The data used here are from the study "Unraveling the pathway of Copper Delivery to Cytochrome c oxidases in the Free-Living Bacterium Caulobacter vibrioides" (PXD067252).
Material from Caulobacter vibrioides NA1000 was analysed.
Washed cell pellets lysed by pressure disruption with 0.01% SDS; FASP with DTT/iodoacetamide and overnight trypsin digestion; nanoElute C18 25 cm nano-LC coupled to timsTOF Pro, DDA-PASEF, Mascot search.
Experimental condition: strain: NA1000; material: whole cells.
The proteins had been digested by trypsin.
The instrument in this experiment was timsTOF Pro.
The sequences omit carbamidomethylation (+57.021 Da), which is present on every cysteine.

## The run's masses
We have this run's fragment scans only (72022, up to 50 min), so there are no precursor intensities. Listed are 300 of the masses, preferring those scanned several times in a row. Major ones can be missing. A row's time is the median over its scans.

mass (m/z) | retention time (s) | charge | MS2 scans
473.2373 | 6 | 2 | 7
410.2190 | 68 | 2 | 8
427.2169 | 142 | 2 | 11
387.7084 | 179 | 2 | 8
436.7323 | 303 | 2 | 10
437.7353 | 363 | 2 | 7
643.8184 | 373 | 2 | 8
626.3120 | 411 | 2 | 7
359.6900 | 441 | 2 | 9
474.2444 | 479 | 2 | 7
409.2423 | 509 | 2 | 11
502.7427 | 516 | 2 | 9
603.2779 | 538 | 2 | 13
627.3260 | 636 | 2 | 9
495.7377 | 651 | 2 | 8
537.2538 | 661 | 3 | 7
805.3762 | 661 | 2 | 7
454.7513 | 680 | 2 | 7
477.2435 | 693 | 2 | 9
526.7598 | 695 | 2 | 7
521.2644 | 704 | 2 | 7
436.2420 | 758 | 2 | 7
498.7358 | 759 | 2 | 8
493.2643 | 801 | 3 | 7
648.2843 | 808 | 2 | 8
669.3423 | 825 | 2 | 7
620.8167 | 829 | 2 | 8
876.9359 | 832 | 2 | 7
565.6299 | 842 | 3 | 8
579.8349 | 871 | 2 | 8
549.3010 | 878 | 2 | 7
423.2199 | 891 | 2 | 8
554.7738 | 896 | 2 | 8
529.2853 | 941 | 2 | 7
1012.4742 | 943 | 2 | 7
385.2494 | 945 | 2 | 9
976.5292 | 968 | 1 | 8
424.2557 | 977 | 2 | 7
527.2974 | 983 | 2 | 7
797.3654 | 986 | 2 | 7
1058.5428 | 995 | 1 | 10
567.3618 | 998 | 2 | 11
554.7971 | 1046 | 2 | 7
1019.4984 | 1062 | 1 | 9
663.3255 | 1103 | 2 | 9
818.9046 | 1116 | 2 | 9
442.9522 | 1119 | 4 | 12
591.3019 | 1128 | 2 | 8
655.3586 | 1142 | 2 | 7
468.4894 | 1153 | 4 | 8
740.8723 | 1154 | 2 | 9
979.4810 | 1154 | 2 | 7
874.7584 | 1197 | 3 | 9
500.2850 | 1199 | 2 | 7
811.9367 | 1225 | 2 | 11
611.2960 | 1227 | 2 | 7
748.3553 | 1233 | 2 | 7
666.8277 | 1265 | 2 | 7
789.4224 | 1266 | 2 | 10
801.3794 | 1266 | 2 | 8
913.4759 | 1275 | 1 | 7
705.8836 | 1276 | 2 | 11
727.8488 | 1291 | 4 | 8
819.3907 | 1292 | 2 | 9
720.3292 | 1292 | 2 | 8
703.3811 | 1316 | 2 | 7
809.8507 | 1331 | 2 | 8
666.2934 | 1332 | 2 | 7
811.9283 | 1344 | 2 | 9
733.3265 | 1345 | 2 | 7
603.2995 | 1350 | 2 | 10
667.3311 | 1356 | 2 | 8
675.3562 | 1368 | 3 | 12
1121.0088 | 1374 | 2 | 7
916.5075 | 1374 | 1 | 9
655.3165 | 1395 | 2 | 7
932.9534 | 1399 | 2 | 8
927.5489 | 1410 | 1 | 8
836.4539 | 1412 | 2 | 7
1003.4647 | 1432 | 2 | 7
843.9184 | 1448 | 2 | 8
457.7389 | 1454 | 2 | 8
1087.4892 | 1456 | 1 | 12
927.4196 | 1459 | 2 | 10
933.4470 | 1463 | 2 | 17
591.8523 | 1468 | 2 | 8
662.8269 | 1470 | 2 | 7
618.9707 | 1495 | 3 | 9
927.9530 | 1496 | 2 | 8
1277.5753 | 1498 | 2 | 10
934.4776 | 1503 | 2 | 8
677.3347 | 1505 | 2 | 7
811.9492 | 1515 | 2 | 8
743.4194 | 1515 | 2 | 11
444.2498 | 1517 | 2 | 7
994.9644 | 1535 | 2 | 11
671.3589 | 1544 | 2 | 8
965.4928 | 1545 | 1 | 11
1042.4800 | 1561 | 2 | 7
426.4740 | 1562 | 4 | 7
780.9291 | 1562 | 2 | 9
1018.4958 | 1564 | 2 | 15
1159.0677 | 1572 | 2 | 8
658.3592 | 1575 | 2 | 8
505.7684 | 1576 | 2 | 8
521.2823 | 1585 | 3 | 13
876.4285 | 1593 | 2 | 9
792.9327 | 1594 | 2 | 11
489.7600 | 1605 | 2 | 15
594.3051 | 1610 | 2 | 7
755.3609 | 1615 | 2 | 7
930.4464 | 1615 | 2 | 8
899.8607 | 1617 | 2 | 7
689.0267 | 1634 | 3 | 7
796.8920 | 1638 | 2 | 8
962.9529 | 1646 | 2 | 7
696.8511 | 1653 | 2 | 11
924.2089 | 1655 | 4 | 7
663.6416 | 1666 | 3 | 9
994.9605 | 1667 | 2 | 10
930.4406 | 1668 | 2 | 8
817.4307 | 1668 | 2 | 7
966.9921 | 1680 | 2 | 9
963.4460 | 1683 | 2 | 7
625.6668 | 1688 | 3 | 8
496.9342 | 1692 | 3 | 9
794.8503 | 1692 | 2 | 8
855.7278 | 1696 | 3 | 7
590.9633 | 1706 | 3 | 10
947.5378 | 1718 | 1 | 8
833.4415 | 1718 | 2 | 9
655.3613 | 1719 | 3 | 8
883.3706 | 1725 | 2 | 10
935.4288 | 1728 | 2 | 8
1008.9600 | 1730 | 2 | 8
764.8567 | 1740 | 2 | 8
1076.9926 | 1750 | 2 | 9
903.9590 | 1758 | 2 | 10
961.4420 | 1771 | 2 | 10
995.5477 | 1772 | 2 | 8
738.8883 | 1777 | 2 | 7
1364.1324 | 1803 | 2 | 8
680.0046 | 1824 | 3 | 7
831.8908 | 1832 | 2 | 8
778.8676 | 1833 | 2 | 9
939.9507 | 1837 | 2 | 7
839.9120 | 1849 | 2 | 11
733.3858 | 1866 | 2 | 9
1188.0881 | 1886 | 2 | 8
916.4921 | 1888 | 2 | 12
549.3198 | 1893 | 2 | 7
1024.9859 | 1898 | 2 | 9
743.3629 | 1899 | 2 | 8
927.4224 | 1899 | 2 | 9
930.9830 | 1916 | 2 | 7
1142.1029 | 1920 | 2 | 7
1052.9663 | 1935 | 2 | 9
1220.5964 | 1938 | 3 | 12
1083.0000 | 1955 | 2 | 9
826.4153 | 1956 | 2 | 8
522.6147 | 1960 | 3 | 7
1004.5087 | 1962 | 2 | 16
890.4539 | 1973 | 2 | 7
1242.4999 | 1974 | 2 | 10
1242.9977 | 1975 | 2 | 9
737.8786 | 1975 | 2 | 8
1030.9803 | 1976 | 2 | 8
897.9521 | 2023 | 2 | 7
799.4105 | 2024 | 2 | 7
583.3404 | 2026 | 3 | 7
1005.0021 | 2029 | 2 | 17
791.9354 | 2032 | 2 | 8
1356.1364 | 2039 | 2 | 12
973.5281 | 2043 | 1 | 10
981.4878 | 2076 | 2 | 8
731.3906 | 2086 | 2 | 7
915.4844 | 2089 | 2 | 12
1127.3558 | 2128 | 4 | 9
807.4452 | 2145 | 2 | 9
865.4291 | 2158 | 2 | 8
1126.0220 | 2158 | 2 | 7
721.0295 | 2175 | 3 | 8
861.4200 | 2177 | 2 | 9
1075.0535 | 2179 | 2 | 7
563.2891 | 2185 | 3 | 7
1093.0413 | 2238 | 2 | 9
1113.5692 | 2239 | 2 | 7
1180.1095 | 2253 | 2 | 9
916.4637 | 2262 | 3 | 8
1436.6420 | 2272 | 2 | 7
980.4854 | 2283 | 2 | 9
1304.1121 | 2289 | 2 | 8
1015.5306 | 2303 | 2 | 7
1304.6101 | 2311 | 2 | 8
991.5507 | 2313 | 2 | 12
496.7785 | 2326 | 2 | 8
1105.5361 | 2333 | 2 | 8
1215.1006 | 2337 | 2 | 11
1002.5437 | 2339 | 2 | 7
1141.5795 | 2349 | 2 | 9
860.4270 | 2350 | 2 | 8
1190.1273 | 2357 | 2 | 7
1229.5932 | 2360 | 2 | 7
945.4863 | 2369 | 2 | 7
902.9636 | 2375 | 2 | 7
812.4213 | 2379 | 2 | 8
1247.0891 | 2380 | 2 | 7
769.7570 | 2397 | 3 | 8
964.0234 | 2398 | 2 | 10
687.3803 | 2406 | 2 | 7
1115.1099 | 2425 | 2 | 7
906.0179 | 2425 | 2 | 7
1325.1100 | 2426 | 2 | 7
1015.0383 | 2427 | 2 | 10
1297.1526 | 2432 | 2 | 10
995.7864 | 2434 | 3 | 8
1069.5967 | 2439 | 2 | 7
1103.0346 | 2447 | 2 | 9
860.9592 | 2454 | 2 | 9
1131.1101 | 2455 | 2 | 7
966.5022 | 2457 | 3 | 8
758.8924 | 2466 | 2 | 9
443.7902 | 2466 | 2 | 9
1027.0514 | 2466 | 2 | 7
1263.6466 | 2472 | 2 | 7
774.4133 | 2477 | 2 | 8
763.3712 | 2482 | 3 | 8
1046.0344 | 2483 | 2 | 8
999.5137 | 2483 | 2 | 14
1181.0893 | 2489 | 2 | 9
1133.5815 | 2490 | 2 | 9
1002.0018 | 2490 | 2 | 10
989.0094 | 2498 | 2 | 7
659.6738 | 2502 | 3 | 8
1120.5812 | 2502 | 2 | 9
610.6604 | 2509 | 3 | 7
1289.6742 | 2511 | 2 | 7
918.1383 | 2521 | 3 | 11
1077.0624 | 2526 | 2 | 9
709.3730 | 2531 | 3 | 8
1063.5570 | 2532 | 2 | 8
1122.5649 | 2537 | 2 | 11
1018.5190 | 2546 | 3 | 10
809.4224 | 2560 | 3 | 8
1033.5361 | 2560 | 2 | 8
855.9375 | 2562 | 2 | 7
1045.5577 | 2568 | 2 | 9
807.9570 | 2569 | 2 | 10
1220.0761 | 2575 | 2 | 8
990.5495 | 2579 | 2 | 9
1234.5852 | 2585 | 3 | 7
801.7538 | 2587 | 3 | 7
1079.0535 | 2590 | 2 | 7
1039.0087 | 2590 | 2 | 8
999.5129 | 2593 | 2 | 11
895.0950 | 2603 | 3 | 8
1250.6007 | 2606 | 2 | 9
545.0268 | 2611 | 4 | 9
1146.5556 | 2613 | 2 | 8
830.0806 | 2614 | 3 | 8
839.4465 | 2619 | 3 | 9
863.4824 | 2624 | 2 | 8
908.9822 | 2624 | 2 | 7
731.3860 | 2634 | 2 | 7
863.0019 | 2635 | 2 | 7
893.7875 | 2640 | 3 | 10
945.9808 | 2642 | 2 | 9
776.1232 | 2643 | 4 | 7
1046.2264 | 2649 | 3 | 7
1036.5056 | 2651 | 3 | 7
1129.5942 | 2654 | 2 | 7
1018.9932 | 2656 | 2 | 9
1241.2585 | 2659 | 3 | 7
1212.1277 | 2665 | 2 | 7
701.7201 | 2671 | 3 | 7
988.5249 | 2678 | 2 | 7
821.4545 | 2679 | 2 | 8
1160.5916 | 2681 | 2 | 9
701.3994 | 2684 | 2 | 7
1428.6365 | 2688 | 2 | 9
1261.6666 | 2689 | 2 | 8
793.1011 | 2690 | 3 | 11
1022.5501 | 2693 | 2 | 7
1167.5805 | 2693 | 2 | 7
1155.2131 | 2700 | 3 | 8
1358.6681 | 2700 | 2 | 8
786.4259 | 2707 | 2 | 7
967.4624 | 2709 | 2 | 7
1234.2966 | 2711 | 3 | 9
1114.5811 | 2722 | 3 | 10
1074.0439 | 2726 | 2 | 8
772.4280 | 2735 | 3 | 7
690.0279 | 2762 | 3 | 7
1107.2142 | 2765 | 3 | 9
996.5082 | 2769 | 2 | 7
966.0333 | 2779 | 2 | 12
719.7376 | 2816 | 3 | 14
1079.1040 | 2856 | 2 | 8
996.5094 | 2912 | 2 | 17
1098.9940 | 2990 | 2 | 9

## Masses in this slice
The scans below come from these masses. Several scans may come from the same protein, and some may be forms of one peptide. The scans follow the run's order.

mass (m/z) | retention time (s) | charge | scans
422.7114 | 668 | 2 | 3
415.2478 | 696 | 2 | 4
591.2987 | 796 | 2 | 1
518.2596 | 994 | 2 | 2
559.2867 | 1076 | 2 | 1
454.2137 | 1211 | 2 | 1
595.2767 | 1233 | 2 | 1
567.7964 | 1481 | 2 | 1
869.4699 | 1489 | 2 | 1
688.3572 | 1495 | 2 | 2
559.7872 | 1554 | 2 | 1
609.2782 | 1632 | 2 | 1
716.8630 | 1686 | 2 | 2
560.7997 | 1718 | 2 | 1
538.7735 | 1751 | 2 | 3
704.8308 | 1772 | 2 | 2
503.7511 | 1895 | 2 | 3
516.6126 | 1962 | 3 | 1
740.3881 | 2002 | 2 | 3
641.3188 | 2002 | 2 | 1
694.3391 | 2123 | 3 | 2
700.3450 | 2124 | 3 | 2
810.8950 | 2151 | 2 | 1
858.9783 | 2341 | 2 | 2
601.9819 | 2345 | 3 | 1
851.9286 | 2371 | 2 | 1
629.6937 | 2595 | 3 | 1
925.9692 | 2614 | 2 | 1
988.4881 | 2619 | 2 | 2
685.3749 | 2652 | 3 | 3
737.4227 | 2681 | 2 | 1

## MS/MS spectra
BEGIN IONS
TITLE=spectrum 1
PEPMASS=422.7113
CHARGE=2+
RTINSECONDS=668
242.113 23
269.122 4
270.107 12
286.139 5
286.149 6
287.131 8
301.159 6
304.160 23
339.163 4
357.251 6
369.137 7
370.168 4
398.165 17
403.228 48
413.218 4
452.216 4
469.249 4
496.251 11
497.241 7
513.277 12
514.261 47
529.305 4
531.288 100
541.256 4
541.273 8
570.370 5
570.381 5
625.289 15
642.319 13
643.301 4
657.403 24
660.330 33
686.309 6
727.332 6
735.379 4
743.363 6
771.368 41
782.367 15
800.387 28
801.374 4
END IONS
Peak labels: y4 at 531.288 | y3 at 403.228 | y4-NH3 at 514.261 | y5 at 660.330 | y2 at 304.160 | y5-H2O at 642.319 | y4-H2O at 513.277 | y2-NH3 at 287.131 | y2-H2O at 286.149 | y6 at 743.363 | a3 at 286.139 | y5-NH3 at 643.301 | b5 at 541.256
Putative peptide: TT(-h2o)EQVER
Match confidence: 70%
Could also be: T(-h2o)TEQVER (15%)

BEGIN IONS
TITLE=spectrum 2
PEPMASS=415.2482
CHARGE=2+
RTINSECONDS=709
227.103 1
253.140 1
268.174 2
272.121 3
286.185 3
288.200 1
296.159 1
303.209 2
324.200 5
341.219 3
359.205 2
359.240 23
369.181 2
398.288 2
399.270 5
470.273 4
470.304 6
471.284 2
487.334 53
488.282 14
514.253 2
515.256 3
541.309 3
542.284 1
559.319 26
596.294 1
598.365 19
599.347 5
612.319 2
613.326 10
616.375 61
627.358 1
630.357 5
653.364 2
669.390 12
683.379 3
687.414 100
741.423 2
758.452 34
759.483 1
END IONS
Peak labels: y6 at 687.414 | y5 at 616.375 | y4 at 487.334 | y7 at 758.452 | y5-H2O at 598.365 | y4-NH3 at 470.304 | y5-NH3 at 599.347 | y3-NH3 at 399.270 | int. EALR at 470.273 | y2-NH3 at 286.185 | int. AAE at 272.121 | b7 at 683.379 | y2 at 303.209 | y7-NH3 at 741.423 | y3-H2O at 398.288
Putative peptide: AAAEALRK
Match confidence: 98%

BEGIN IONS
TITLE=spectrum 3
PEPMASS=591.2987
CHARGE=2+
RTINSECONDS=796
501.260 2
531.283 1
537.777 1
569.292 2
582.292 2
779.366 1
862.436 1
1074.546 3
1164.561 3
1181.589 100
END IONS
Peak labels: precursor at 1181.589 | y8-NH3^2+ at 501.260 | precursor-H2O^2+ at 582.292 | b6 at 779.366 | y4 at 531.283 | y7 at 862.436
Putative peptide: YRTTEQVER
Match confidence: 90%

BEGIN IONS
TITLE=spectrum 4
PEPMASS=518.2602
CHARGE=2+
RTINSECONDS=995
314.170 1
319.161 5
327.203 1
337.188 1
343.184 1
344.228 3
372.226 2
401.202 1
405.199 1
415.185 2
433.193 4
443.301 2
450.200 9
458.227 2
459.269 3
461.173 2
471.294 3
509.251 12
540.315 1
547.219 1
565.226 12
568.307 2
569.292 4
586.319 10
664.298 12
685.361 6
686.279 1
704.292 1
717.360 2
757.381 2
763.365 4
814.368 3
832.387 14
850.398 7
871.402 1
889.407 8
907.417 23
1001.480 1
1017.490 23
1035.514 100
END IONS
Peak labels: precursor at 1035.514 | y9 at 907.417 | b8 at 832.387 | y5 at 565.226 | precursor-H2O^2+ at 509.251 | y6 at 664.298 | b6 at 586.319 | y4 at 450.200 | b9 at 889.407 | y8 at 850.398 | y3 at 319.161 | y7 at 763.365 | b6-NH3 at 569.292 | a4 at 344.228 | b5 at 471.294 | b8-H2O at 814.368 | b4 at 372.226 | a5 at 443.301 | b7 at 717.360 | b6-H2O at 568.307 | int. VDMD at 461.173 | y5-H2O at 547.219 | b9-H2O at 871.402 | int. VVD at 314.170 | int. SVVD at 401.202
Putative peptide: KGSVVDMDGK
Match confidence: 99%

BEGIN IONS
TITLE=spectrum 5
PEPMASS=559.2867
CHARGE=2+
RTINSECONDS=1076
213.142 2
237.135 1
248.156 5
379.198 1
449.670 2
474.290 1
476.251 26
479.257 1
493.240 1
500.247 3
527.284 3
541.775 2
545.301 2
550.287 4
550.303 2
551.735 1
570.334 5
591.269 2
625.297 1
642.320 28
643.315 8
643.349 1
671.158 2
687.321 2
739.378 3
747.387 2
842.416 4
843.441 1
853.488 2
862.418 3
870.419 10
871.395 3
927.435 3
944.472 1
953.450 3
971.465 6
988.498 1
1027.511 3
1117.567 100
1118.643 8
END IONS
Peak labels: precursor at 1117.567 | b6 at 642.320 | y4 at 476.251 | b8 at 870.419 | b9 at 971.465 | y2 at 248.156 | precursor-H2O^2+ at 550.287 | a8 at 842.416 | y7 at 862.418 | int. IDRD at 500.247 | b7 at 739.378 | b9-H2O at 953.450 | b5 at 527.284 | y5 at 591.269 | y6 at 747.387 | y3 at 379.198 | b6-NH3 at 625.297
Putative peptide: AAIDRDPMTK
Match confidence: 99%

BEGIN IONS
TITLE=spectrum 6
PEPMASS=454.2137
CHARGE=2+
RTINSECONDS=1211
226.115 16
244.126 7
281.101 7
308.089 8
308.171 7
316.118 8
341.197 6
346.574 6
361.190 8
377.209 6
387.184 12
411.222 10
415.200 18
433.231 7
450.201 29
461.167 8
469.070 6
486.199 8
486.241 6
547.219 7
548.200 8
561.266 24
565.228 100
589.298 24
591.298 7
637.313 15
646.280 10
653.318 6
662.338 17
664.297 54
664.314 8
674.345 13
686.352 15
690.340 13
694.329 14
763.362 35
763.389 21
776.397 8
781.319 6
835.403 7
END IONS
Compared with scan 4, the neutral mass is about 128.09 Da lighter. Shared peaks include that scan's y4, y5, y6 and y7. Moved by the same mass: that scan's b4 to 244.126 (b3 here).
Peak labels: y5 at 565.228 | y6 at 664.297 | y7 at 763.362 | y4 at 450.201 | b3-H2O at 226.115 | y6-H2O at 646.280 | int. VDMD at 461.167 | y5-NH3 at 548.200 | y5-H2O at 547.219 | b3 at 244.126
Putative peptide: GSVVDMDGK
Match confidence: 99%

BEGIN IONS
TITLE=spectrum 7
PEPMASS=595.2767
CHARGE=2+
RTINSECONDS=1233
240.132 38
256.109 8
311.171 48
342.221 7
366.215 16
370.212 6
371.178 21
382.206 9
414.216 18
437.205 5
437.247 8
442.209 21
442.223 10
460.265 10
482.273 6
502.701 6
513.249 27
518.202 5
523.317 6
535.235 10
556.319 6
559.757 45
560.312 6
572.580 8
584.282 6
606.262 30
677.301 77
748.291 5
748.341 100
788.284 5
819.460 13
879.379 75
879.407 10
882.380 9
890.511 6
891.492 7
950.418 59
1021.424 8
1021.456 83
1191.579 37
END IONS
Peak labels: y7 at 748.341 | y10 at 1021.456 | y6 at 677.301 | y8 at 879.379 | y9 at 950.418 | b4 at 311.171 | y11^2+ at 559.757 | b3 at 240.132 | y5 at 606.262 | b6 at 513.249 | b5 at 442.209 | a5 at 414.216 | y4 at 535.235 | b7 at 584.282 | y4-NH3 at 518.202
Putative peptide: APAAMAAACAER
Match confidence: 99%

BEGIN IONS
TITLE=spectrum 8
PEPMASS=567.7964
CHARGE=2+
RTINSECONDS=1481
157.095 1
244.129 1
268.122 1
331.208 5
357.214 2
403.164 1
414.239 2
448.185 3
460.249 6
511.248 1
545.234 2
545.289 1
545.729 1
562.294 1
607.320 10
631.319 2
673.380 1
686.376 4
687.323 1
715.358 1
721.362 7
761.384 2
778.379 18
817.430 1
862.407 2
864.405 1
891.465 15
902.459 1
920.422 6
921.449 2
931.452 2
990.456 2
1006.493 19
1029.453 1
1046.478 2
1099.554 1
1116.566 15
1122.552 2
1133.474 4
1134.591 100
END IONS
Peak labels: precursor at 1134.591 | y9 at 1006.493 | y7 at 778.379 | y8 at 891.465 | y5 at 607.320 | y6 at 721.362 | y4 at 460.249 | y3 at 331.208 | int. GNFE at 448.185 | b4 at 414.239 | b3 at 357.214 | b2 at 244.129 | b5-NH3 at 511.248
Putative peptide: KDLGNFEVGR
Match confidence: 99%

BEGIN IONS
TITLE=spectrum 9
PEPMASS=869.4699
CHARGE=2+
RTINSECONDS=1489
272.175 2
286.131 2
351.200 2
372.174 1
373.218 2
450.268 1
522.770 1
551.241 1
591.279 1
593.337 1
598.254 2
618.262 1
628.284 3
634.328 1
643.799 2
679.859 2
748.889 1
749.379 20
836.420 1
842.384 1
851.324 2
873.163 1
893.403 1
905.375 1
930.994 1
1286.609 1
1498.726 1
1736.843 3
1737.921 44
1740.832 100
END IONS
Peak labels: precursor at 1737.921 | y3 at 373.218 | y2 at 272.175 | y12^2+ at 643.799 | y14^2+ at 748.889 | y12 at 1286.609
Putative peptide: IKPIEGGHAAIYDTPR
Match confidence: 90%

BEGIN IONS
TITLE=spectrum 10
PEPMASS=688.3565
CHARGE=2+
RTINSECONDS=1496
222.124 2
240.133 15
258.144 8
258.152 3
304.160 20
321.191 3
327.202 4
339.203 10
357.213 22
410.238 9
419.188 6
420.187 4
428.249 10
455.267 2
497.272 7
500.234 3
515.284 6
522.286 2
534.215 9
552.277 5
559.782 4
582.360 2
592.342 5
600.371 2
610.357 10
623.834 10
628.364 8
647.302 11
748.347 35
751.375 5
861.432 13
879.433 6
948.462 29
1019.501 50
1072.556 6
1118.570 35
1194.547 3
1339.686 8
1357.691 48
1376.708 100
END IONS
Peak labels: y9 at 1019.501 | y6 at 748.347 | y10 at 1118.570 | y8 at 948.462 | b3 at 357.213 | y2 at 304.160 | b2-H2O at 240.133 | y7 at 861.432 | y5 at 647.302 | b4 at 428.249 | b6-H2O at 610.357 | y11^2+ at 623.834 | b3-H2O at 339.203 | b4-H2O at 410.238 | y4 at 534.215 | b6 at 628.364 | b2 at 258.144 | b5-H2O at 497.272 | b10 at 1072.556 | b5 at 515.284 | y3 at 419.188 | y10^2+ at 559.782 | a6 at 600.371
Putative peptide: EKVASITIDDER
Match confidence: 99%

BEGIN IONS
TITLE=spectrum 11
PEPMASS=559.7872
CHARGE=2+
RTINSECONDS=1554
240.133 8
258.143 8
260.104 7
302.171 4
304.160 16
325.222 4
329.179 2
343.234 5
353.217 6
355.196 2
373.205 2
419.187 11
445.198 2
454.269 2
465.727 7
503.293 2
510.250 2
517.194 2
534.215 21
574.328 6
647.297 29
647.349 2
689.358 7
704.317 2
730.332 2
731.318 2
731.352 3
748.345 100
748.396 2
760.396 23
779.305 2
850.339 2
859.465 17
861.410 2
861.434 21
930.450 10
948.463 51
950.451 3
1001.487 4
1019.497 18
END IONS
Compared with scan 10, this peptide measures about 257.14 Da lighter. The peaks in common include scan 10's y2, y3, y4, y5, y6, y7, y8 and y9. Moved by the same mass: that scan's b5 to 258.143 (b3 here).
Peak labels: y6 at 748.345 | y8 at 948.463 | y5 at 647.297 | y4 at 534.215 | y7 at 861.434 | y9 at 1019.497 | y2 at 304.160 | y3 at 419.187 | y8-H2O at 930.450 | b3 at 258.143 | b3-H2O at 240.133 | y8-H2O^2+ at 465.727 | b4-H2O at 353.217 | y9-H2O at 1001.487 | int. SIT at 302.171 | y6-H2O at 730.332 | y9^2+ at 510.250 | y6-NH3 at 731.318 | b5-H2O at 454.269 | int. ASIT at 373.205 | y4-NH3 at 517.194
Putative peptide: VASITIDDER
Match confidence: 99%

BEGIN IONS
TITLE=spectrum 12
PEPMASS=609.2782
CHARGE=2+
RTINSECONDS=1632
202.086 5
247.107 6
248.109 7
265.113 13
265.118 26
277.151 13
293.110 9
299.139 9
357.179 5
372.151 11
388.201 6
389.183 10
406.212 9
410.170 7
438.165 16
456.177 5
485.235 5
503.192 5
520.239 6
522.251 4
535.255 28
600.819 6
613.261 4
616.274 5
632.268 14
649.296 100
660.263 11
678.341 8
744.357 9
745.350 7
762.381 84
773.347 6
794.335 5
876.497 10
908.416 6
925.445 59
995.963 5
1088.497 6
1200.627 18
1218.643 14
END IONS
Peak labels: y5 at 649.296 | y6 at 762.381 | y7 at 925.445 | y4 at 535.255 | a2 at 265.118 | b3-H2O at 438.165 | y5-NH3 at 632.268 | int. NEQ at 372.151 | y3-NH3 at 389.183 | b2 at 293.110 | y3 at 406.212 | y6-NH3 at 745.350 | y7-NH3 at 908.416 | y3-H2O at 388.201 | int. YLNE at 520.239 | int. LNEQ at 485.235 | b3 at 456.177 | int. NEQM at 503.192 | b6-H2O at 794.335 | int. LNE at 357.179
Putative peptide: EYYLNEQMK
Match confidence: 99%

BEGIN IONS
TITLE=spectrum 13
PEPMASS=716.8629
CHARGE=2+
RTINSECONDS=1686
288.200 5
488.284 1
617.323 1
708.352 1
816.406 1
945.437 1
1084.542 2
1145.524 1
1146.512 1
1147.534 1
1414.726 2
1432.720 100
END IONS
Peak labels: precursor at 1432.720 | y2 at 288.200 | y10-NH3 at 1084.542 | y4 at 488.284 | b9 at 945.437 | b11 at 1145.524 | b8 at 816.406 | y5 at 617.323 | precursor-NH3^2+ at 708.352
Putative peptide: MSLGGVRDEAEIR
Match confidence: 90%

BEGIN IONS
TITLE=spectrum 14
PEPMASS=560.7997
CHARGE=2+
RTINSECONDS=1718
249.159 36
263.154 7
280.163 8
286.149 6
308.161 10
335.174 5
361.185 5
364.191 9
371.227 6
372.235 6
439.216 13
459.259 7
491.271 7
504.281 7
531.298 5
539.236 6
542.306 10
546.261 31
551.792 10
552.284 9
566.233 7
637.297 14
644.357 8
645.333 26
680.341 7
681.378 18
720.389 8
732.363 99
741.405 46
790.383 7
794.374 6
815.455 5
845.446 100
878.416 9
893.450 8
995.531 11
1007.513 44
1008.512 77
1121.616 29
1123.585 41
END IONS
Peak labels: nothing assigned
Putative peptide: no reliable match
A peptide near this m/z would explain some peaks: LYLSVNEQR (2+, m/z 561.30): y4 at 546.261 | y5 at 645.333 | y6 at 732.363 | y7 at 845.446 | y8 at 1008.512

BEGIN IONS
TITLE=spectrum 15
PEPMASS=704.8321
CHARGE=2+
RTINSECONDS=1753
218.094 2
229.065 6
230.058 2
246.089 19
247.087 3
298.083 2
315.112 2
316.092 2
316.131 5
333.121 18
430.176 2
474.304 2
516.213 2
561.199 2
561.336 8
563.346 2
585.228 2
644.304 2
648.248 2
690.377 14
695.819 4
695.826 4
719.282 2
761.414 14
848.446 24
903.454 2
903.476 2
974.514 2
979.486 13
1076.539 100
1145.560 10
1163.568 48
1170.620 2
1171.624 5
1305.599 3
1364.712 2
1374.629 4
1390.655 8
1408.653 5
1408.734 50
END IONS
Peak labels: y10 at 1076.539 | y11 at 1163.568 | y8 at 848.446 | b2 at 246.089 | b3 at 333.121 | y6 at 690.377 | y7 at 761.414 | y9 at 979.486 | y11-H2O at 1145.560 | y5 at 561.336 | b2-NH3 at 229.065 | int. MSP at 316.131 | precursor at 1408.653 | precursor-H2O^2+ at 695.826 | b3-NH3 at 316.092 | b7 at 719.282 | b6 at 648.248 | int. PMSAE at 516.213 | b4 at 430.176 | b3-H2O at 315.112 | a2 at 218.094 | y4 at 474.304
Putative peptide: NMSPMSAESTVVR
Match confidence: 99%

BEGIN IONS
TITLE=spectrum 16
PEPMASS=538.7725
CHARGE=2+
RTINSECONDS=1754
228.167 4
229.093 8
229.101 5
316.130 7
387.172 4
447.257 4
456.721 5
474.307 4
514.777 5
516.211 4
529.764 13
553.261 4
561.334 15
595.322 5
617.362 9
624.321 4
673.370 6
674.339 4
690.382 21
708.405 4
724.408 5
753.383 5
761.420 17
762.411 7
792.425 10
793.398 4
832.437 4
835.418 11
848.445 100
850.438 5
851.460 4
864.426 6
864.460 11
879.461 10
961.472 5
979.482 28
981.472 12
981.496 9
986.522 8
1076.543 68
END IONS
Against scan 15, the neutral mass is about 332.12 Da lighter. Shared peaks include scan 15's y4, y5, y6, y7, y8 and y9. Moved by the same mass: that scan's b6 to 316.130 (b3 here), b7 to 387.172 (b4 here).
Peak labels: y8 at 848.445 | precursor at 1076.543 | y9 at 979.482 | y6 at 690.382 | y7 at 761.420 | y5 at 561.334 | precursor-H2O^2+ at 529.764 | b3 at 316.130 | y9-H2O at 961.472 | b2 at 229.101 | b5 at 516.211 | y4 at 474.307 | b4 at 387.172
Putative peptide: PMSAESTVVR
Match confidence: 99%

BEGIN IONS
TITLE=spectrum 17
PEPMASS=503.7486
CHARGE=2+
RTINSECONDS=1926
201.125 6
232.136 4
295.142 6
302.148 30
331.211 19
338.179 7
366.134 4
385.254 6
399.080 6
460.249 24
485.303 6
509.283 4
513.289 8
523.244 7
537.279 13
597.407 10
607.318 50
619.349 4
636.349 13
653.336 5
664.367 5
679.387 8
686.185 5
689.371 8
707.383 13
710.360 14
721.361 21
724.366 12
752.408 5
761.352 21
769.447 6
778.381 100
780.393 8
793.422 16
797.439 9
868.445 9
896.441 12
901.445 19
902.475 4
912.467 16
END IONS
Relative to scan 8, the neutral mass is about 128.10 Da lighter. The peaks in common include scan 8's y3, y4, y5, y6 and y7.
Peak labels: y7 at 778.381 | y5 at 607.318 | y4 at 460.249 | y7-NH3 at 761.352 | y6 at 721.361 | y3 at 331.211 | a2 at 201.125
Putative peptide: DLGNFEVGR
Match confidence: 99%

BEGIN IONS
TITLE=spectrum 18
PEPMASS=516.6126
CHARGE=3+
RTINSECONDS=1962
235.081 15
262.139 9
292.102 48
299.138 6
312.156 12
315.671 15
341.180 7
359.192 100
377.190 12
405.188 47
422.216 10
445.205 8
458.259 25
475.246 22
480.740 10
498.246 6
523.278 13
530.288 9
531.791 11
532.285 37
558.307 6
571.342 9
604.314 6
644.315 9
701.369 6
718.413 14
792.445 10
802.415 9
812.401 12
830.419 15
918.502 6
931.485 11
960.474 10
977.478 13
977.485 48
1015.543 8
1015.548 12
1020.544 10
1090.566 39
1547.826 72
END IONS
Peak labels: y3 at 359.192 | precursor at 1547.826 | b3 at 292.102 | b9 at 977.485 | b4 at 405.188 | b10 at 1090.566 | y4 at 458.259 | b2 at 235.081 | b6^2+ at 315.671 | b8 at 830.419 | y6 at 718.413 | int. VPD at 312.156 | a4 at 377.190 | b8-H2O at 812.401 | y9 at 1015.548 | b9-NH3^2+ at 480.740 | y2 at 262.139 | y5 at 571.342 | a8 at 802.415 | int. PAEF at 445.205 | y3-H2O at 341.180 | b7 at 701.369 | y8 at 918.502
Putative peptide: D(-h2o)HGLKPAEFIVPDK
Match confidence: 90%

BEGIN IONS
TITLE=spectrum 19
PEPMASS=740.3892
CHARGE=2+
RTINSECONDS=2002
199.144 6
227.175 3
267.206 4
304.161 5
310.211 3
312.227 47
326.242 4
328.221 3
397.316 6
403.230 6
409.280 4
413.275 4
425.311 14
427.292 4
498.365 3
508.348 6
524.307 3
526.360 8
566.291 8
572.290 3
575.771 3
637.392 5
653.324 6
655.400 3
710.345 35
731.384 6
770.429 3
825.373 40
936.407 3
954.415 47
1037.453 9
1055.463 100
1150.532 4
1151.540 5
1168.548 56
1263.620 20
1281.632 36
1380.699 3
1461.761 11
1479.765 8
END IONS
Peak labels: y9 at 1055.463 | y10 at 1168.548 | y8 at 954.415 | b3 at 312.227 | y7 at 825.373 | y11 at 1281.632 | y6 at 710.345 | y11-H2O at 1263.620 | b4 at 425.311 | y9-H2O at 1037.453 | b5 at 526.360 | precursor at 1479.765 | y4 at 566.291 | y5 at 653.324 | a4 at 397.316 | b5-H2O at 508.348 | y3 at 403.230 | precursor-H2O^2+ at 731.384 | b2 at 199.144 | y10-H2O iso1 at 1151.540 | y2 at 304.161 | b6-H2O at 637.392 | y10-H2O at 1150.532 | int. VIL at 326.242 | int. VILT at 427.292 | int. ILT-H2O at 310.211 | y10-H2O^2+ at 575.771 | b7 at 770.429 | int. ILT at 328.221 | b6 at 655.400 | y12 at 1380.699 | a5 at 498.365 | y8-H2O at 936.407 | int. IL at 227.175
Putative peptide: VVILTEDGSYVER
Match confidence: 99%

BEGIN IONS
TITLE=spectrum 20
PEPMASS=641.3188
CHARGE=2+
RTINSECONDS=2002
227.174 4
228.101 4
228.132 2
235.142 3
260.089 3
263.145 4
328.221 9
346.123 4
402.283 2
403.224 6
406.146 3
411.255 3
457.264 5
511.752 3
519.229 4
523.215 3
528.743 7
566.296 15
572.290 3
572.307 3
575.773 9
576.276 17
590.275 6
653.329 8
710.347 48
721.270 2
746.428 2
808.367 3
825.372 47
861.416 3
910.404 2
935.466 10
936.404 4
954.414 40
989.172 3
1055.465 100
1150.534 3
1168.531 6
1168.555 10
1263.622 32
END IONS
Against scan 19, this peptide measures about 198.14 Da lighter. Recurring here: that scan's y3, y4, y5, y6, y7, y8, y9 and y10. Shifted by that mass: scan 19's b4 to 227.174 (b2 here), b5 to 328.221 (b3 here), b6 to 457.264 (b4 here), b7 to 572.290 (b5 here).
Peak labels: y9 at 1055.465 | y6 at 710.347 | y7 at 825.372 | y8 at 954.414 | y4 at 566.296 | y10 at 1168.555 | y10-H2O^2+ at 575.773 | b3 at 328.221 | y5 at 653.329 | y3 at 403.224 | b4 at 457.264 | int. TED at 346.123 | y8-H2O at 936.404 | y9-H2O^2+ at 519.229 | b2 at 227.174 | int. DGS at 260.089 | b5 at 572.290 | y10-H2O at 1150.534
Putative peptide: ILTEDGSYVER
Match confidence: 99%

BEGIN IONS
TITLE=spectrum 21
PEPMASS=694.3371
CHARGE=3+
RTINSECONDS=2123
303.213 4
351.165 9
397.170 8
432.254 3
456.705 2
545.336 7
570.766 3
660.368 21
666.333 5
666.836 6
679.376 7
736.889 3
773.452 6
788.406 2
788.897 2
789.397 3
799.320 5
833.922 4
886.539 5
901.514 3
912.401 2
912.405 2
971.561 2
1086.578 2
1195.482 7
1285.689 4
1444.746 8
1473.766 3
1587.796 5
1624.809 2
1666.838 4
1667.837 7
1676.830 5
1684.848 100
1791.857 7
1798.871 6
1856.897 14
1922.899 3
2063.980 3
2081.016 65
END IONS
Peak labels: y14 at 1684.848 | precursor at 2081.016 | y5 at 660.368 | y16 at 1856.897 | b4 at 397.170 | y11^2+ at 679.376 | b11 at 1195.482 | y4 at 545.336 | y6 at 773.452 | y13 at 1587.796 | y7 at 886.539 | y14-H2O^2+ at 833.922 | y2 at 303.213 | y14-H2O at 1666.838 | y3 at 432.254 | y12^2+ at 736.889
Putative peptide: (pyro)-ELGDPDDARDELIDLEKR
Match confidence: 35%
Could also be: another sequence or form (65%)

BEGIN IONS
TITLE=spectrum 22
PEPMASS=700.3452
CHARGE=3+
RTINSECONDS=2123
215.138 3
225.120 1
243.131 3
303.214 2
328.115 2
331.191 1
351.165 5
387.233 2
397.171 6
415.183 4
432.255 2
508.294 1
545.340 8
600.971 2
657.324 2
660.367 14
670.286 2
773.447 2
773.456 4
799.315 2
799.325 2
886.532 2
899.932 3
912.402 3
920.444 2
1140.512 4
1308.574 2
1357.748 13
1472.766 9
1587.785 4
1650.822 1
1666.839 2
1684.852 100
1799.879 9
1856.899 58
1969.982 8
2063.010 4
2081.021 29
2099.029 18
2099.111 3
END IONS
Peak labels: y14 at 1684.852 | y16 at 1856.899 | precursor at 2099.029 | y5 at 660.367 | y11 at 1357.748 | y12 at 1472.766 | y15 at 1799.879 | y4 at 545.340 | y17 at 1969.982 | b4-H2O at 397.171 | b4 at 415.183 | y13 at 1587.785 | y6 at 773.456 | a2 at 215.138 | b2 at 243.131 | y2 at 303.214 | y3 at 432.255 | b12-H2O at 1308.574 | y14-H2O at 1666.839 | y16-NH3^2+ at 920.444 | y7 at 886.532 | y6^2+ at 387.233 | int. DPD at 328.115 | b2-H2O at 225.120 | y8^2+ at 508.294
Putative peptide: ELGDPDDARDELIDLEKR
Match confidence: 99%

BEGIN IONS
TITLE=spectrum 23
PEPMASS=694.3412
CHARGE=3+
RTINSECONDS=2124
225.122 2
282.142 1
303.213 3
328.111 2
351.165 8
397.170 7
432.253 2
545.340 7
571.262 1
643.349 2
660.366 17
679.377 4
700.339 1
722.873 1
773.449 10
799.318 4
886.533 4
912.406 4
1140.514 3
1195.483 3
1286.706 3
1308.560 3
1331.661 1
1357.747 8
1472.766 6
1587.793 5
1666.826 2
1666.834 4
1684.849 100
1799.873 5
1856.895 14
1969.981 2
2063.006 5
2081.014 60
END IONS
Relative to scan 22, this peptide measures about 18.01 Da lighter. The peaks in common include that scan's y7, y11, y12, y13, y14, y15, y16 and y17. Shifted by that mass: scan 22's b2 to 225.122, b4 to 397.170.
Peak labels: y14 at 1684.849 | precursor at 2081.014 | y5 at 660.366 | y16 at 1856.895 | y6 at 773.449 | y11 at 1357.747 | b4 at 397.170 | y4 at 545.340 | y12 at 1472.766 | y15 at 1799.873 | y13 at 1587.793 | y14-H2O at 1666.834 | y11^2+ at 679.377 | y7 at 886.533 | b11 at 1195.483 | b12 at 1308.560 | y2 at 303.213 | y10 at 1286.706 | int. DPD at 328.111 | y3 at 432.253 | b2 at 225.122 | y17 at 1969.981 | b3 at 282.142
Putative peptide: (pyro)-ELGDPDDARDELIDLEKR
Match confidence: 85%
Could also be: another sequence or form (15%)

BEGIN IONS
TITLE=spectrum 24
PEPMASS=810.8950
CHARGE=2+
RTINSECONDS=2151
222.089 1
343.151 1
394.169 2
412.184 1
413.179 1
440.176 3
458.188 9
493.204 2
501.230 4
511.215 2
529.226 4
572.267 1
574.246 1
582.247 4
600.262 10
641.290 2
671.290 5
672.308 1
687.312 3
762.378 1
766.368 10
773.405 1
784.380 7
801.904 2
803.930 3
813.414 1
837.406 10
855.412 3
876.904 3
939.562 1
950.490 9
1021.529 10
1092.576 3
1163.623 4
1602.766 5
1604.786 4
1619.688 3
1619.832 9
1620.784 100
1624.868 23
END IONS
Peak labels: precursor at 1620.784 | y7 at 837.406 | y9 at 1021.529 | b7 at 600.262 | y6 at 766.368 | y8 at 950.490 | b5 at 458.188 | b9 at 784.380 | b8 at 671.290 | b6 at 529.226 | a6 at 501.230 | b7-H2O at 582.247 | y11 at 1163.623 | b10 at 855.412 | y10 at 1092.576 | b5-H2O at 440.176 | b6-H2O at 511.215 | precursor-H2O^2+ at 801.904 | a7 at 572.267 | y15^2+ at 762.378
Putative peptide: PTGSDAAALAYEAVER
Match confidence: 90%

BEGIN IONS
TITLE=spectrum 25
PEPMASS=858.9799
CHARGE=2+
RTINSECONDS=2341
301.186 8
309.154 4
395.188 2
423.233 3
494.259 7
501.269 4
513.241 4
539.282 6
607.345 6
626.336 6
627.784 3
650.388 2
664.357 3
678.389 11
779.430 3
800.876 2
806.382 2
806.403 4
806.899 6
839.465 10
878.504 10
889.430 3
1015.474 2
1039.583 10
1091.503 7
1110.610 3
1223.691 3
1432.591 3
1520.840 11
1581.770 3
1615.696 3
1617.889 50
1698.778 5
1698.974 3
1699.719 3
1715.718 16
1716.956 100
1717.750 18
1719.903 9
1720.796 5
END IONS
Peak labels: precursor at 1716.956 | y16 at 1617.889 | y15 at 1520.840 | b7 at 678.389 | y8 at 839.465 | b9 at 878.504 | y10 at 1039.583 | y3 at 301.186 | b5 at 494.259 | b6 at 607.345 | int. PQIAE at 539.282 | y5 at 501.269 | y12 at 1223.691 | y11 at 1110.610 | a7 at 650.388
Putative peptide: VPPEALASIPQIAEPGK
Match confidence: 99%

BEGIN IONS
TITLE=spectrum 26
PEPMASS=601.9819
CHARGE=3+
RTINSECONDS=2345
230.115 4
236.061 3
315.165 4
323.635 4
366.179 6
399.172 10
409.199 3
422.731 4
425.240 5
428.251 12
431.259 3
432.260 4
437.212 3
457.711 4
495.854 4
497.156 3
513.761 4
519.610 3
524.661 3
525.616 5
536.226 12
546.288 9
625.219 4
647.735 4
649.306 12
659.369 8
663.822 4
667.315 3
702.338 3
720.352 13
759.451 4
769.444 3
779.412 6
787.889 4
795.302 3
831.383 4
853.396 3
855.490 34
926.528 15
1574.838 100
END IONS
Peak labels: y14 at 1574.838 | y8 at 855.490 | y9 at 926.528 | int. PWDH at 536.226 | y8^2+ at 428.251 | int. PWDHI at 649.306 | y5 at 546.288 | y6 at 659.369 | int. DHI at 366.179 | y14-NH3^2+ at 779.412 | y14^3+ at 525.616 | int. PVLD at 425.240 | b2 at 230.115 | y3-NH3 at 315.165 | int. DHIA at 437.212 | y4 at 431.259
Putative peptide: TQPWDHIAPVLDVGQK
Match confidence: 90%

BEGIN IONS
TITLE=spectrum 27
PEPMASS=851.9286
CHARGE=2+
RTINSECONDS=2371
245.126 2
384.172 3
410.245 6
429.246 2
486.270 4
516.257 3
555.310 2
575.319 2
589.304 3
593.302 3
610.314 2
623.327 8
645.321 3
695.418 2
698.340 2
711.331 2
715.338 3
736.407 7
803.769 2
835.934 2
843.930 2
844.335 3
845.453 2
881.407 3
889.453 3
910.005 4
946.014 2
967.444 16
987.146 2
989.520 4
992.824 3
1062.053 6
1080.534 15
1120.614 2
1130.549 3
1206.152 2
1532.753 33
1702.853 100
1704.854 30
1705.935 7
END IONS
Peak labels: precursor at 1702.853 | y14 at 1532.753 | y9 at 967.444 | y10 at 1080.534 | b6 at 623.327 | b7 at 736.407 | b5 at 486.270 | y5 at 593.302 | int. LPFA at 429.246
Putative peptide: GLPFAHLSTDAVFDGR
Match confidence: 90%

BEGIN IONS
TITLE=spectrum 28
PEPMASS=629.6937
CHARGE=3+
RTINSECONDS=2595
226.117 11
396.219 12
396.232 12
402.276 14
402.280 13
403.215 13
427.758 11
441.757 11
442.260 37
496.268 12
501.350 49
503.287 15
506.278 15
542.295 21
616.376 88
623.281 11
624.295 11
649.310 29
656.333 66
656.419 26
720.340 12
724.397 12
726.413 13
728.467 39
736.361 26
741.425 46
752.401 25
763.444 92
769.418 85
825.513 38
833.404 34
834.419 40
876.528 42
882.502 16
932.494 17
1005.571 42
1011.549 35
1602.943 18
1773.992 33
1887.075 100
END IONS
Peak labels: precursor at 1887.075 | y6 at 763.444 | y5 at 616.376 | b7 at 769.418 | b6 at 656.333 | y4 at 501.350 | a7 at 741.425 | y7 at 876.528 | y8 at 1005.571 | b9 at 1011.549 | y15 at 1773.992 | b7-NH3 at 752.401 | b5 at 542.295 | b8 at 882.502 | b9^2+ at 506.278 | y8^2+ at 503.287 | y3 at 402.280 | b4-H2O at 396.219 | b8^2+ at 441.757
Putative peptide: IGDKQNLLEIFDVVKR
Match confidence: 99%

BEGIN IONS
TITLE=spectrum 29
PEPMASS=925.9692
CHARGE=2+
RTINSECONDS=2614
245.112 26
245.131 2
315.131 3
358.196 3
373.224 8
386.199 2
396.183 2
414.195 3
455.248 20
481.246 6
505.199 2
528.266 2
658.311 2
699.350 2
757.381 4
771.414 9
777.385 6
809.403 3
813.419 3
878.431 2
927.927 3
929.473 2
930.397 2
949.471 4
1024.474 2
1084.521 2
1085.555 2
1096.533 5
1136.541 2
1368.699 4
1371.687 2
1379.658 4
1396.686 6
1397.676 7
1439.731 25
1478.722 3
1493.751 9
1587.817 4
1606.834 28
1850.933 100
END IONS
Peak labels: precursor at 1850.933 | b14 at 1606.834 | y2 at 245.112 | y4 at 455.248 | b13 at 1493.751 | b3 at 373.224 | b12 at 1396.686 | a12 at 1368.699 | b12-NH3 at 1379.658 | y3 at 358.196 | b7 at 813.419 | y13 at 1478.722 | b10 at 1136.541
Putative peptide: MKLPDLDHGEFIPLPE
Match confidence: 90%
Likely co-fragmented peptide: EQGVPFVFATGYGDLPR (2+, m/z 926.97): b3 at 315.131 | b4 at 414.195 | y7 at 777.385 | y8 at 878.431 | y9 at 949.471 | y10 at 1096.533 | y13 at 1439.731

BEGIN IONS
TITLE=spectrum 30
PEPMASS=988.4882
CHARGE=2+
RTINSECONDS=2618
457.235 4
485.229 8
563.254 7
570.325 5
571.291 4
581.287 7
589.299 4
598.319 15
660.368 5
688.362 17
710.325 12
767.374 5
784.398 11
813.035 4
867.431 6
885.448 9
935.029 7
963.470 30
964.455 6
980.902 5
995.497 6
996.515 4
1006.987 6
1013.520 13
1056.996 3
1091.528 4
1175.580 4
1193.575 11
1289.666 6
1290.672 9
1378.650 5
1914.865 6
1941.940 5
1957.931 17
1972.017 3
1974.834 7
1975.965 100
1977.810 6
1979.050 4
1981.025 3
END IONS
Peak labels: precursor at 1975.965 | y8 at 963.470 | b6 at 598.319 | y5 at 710.325 | b7 at 784.398 | b8 at 885.448 | b5 at 485.229 | y4 at 563.254 | b6-NH3 at 581.287 | b9-H2O at 995.497 | b8-H2O at 867.431 | y11 at 1378.650 | a6 at 570.325 | b7-NH3 at 767.374 | y9 at 1091.528
Putative peptide: IAENGLWTQPGVFSWDR
Match confidence: 90%

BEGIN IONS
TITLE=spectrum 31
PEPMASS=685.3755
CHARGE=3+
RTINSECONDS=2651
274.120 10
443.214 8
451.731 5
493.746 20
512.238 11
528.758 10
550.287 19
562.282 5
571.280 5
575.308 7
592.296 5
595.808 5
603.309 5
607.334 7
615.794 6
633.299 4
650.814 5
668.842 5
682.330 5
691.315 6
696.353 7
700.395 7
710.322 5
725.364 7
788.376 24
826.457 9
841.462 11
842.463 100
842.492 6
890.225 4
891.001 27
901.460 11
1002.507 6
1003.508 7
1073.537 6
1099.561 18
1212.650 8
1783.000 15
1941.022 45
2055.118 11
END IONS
Peak labels: y8 at 842.463 | y17 at 1941.022 | y16^2+ at 891.001 | b8^2+ at 493.746 | b9^2+ at 550.287 | b9 at 1099.561 | y15^2+ at 841.462 | b2 at 274.120 | b10 at 1212.650 | y5 at 575.308
Putative peptide: ICVCLRPSLIPGLEDALK
Match confidence: 90%

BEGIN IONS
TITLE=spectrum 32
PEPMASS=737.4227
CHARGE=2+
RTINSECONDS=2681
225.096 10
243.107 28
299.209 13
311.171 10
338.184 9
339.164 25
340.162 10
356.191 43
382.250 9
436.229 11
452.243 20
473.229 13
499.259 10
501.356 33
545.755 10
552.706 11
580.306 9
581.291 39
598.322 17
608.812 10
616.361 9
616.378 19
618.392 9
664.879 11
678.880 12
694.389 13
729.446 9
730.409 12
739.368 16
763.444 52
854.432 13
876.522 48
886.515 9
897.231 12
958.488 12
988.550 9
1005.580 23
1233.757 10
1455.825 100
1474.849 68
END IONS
Against scan 28, this peptide measures about 413.23 Da lighter. Shared peaks include scan 28's y4, y5, y6, y7 and y8. Moved by the same mass: that scan's b6 to 243.107 (b2 here), b7 to 356.191 (b3 here), b9 to 598.322 (b5 here).
Peak labels: y6 at 763.444 | y7 at 876.522 | b3 at 356.191 | b5-NH3 at 581.291 | y4 at 501.356 | b2 at 243.107 | b3-NH3 at 339.164 | y8 at 1005.580 | b4-NH3 at 452.243 | y5 at 616.378 | b5 at 598.322 | b6-NH3 at 694.389 | y11-NH3^2+ at 664.879 | b2-H2O at 225.096 | b5-H2O at 580.306 | y8-NH3 at 988.550 | b3-H2O at 338.184
Putative peptide: QNLLEIFDVVKR
Match confidence: 99%

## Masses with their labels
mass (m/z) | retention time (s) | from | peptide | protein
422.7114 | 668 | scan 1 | TT(-h2o)EQVER (site uncertain) | efp
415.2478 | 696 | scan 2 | AAAEALRK | 16S rRNA m(2)G 1207 methyltransferase RsmC (A0A0H3C929)
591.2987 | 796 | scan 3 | YRTTEQVER | efp
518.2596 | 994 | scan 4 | KGSVVDMDGK | efp
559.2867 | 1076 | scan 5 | AAIDRDPMTK | dTDP-4-dehydrorhamnose reductase (A0A0H3CFS1)
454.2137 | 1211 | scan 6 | GSVVDMDGK | efp
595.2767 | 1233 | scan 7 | APAAMAAACAER | dTDP-4-dehydrorhamnose reductase (A0A0H3CFS1)
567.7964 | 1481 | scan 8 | KDLGNFEVGR | CC_3178
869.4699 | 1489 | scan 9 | IKPIEGGHAAIYDTPR | acrB4
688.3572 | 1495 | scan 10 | EKVASITIDDER | lon
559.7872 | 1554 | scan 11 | VASITIDDER | lon
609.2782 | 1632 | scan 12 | EYYLNEQMK | lon
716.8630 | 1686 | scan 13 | MSLGGVRDEAEIR | lon
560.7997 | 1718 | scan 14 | unknown | -
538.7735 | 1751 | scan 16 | PMSAESTVVR | lon
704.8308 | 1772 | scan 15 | NMSPMSAESTVVR | lon
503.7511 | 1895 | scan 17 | DLGNFEVGR | CC_3178
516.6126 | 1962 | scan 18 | D(-h2o)HGLKPAEFIVPDK | lon
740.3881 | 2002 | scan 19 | VVILTEDGSYVER | efp
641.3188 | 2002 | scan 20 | ILTEDGSYVER | efp
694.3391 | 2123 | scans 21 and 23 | (pyro)-ELGDPDDARDELIDLEKR | lon
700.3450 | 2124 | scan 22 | ELGDPDDARDELIDLEKR | lon
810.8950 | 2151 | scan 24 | PTGSDAAALAYEAVER | ftsY
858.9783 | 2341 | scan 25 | VPPEALASIPQIAEPGK | lon
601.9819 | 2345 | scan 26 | TQPWDHIAPVLDVGQK | Pyridoxal phosphate homeostasis protein (A0A0H3CCP0)
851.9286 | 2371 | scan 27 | GLPFAHLSTDAVFDGR | dTDP-4-dehydrorhamnose reductase (A0A0H3CFS1)
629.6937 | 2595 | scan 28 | IGDKQNLLEIFDVVKR | lon
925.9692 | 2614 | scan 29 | MKLPDLDHGEFIPLPE | CC_3178
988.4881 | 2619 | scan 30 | IAENGLWTQPGVFSWDR | 16S rRNA m(2)G 1207 methyltransferase RsmC (A0A0H3C929)
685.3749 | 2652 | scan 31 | ICVCLRPSLIPGLEDALK | 16S rRNA m(2)G 1207 methyltransferase RsmC (A0A0H3C929)
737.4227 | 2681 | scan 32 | QNLLEIFDVVKR | lon

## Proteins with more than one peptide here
- Scans 1, 3, 4, 6, 19 and 20: 6 peptides of Elongation factor P (efp, B8H1A0). These scans cover residues 10-19, 55-63 and 173-185 of its 188 residues.
- Scans 2, 30 and 31: 3 peptides of 16S rRNA m(2)G 1207 methyltransferase RsmC (CCNA_01914, A0A0H3C929). These scans cover residues 109-126, 133-149 and 254-261 of its 302 residues.
- Scans 5, 7 and 27: 3 peptides of dTDP-4-dehydrorhamnose reductase (CCNA_03730, A0A0H3CFS1). These scans cover residues 80-107 and 227-236 of its 293 residues.
- Scans 8, 17 and 29: 3 peptides of Pirin-like protein CC_3178 (CC_3178, P58114). These scans cover residues 11-20 and 273-288 of its 288 residues.
- Scans 10, 11, 12, 13, 15, 16, 18, 22, 23, 25, 28 and 32: 11 peptides of Lon protease (lon, B8GX12). These scans cover residues 144-160, 173-188, 223-231, 236-253, 276-288, 376-388, 509-522 and 558-569 of its 799 residues. Scan 21 may belong here too.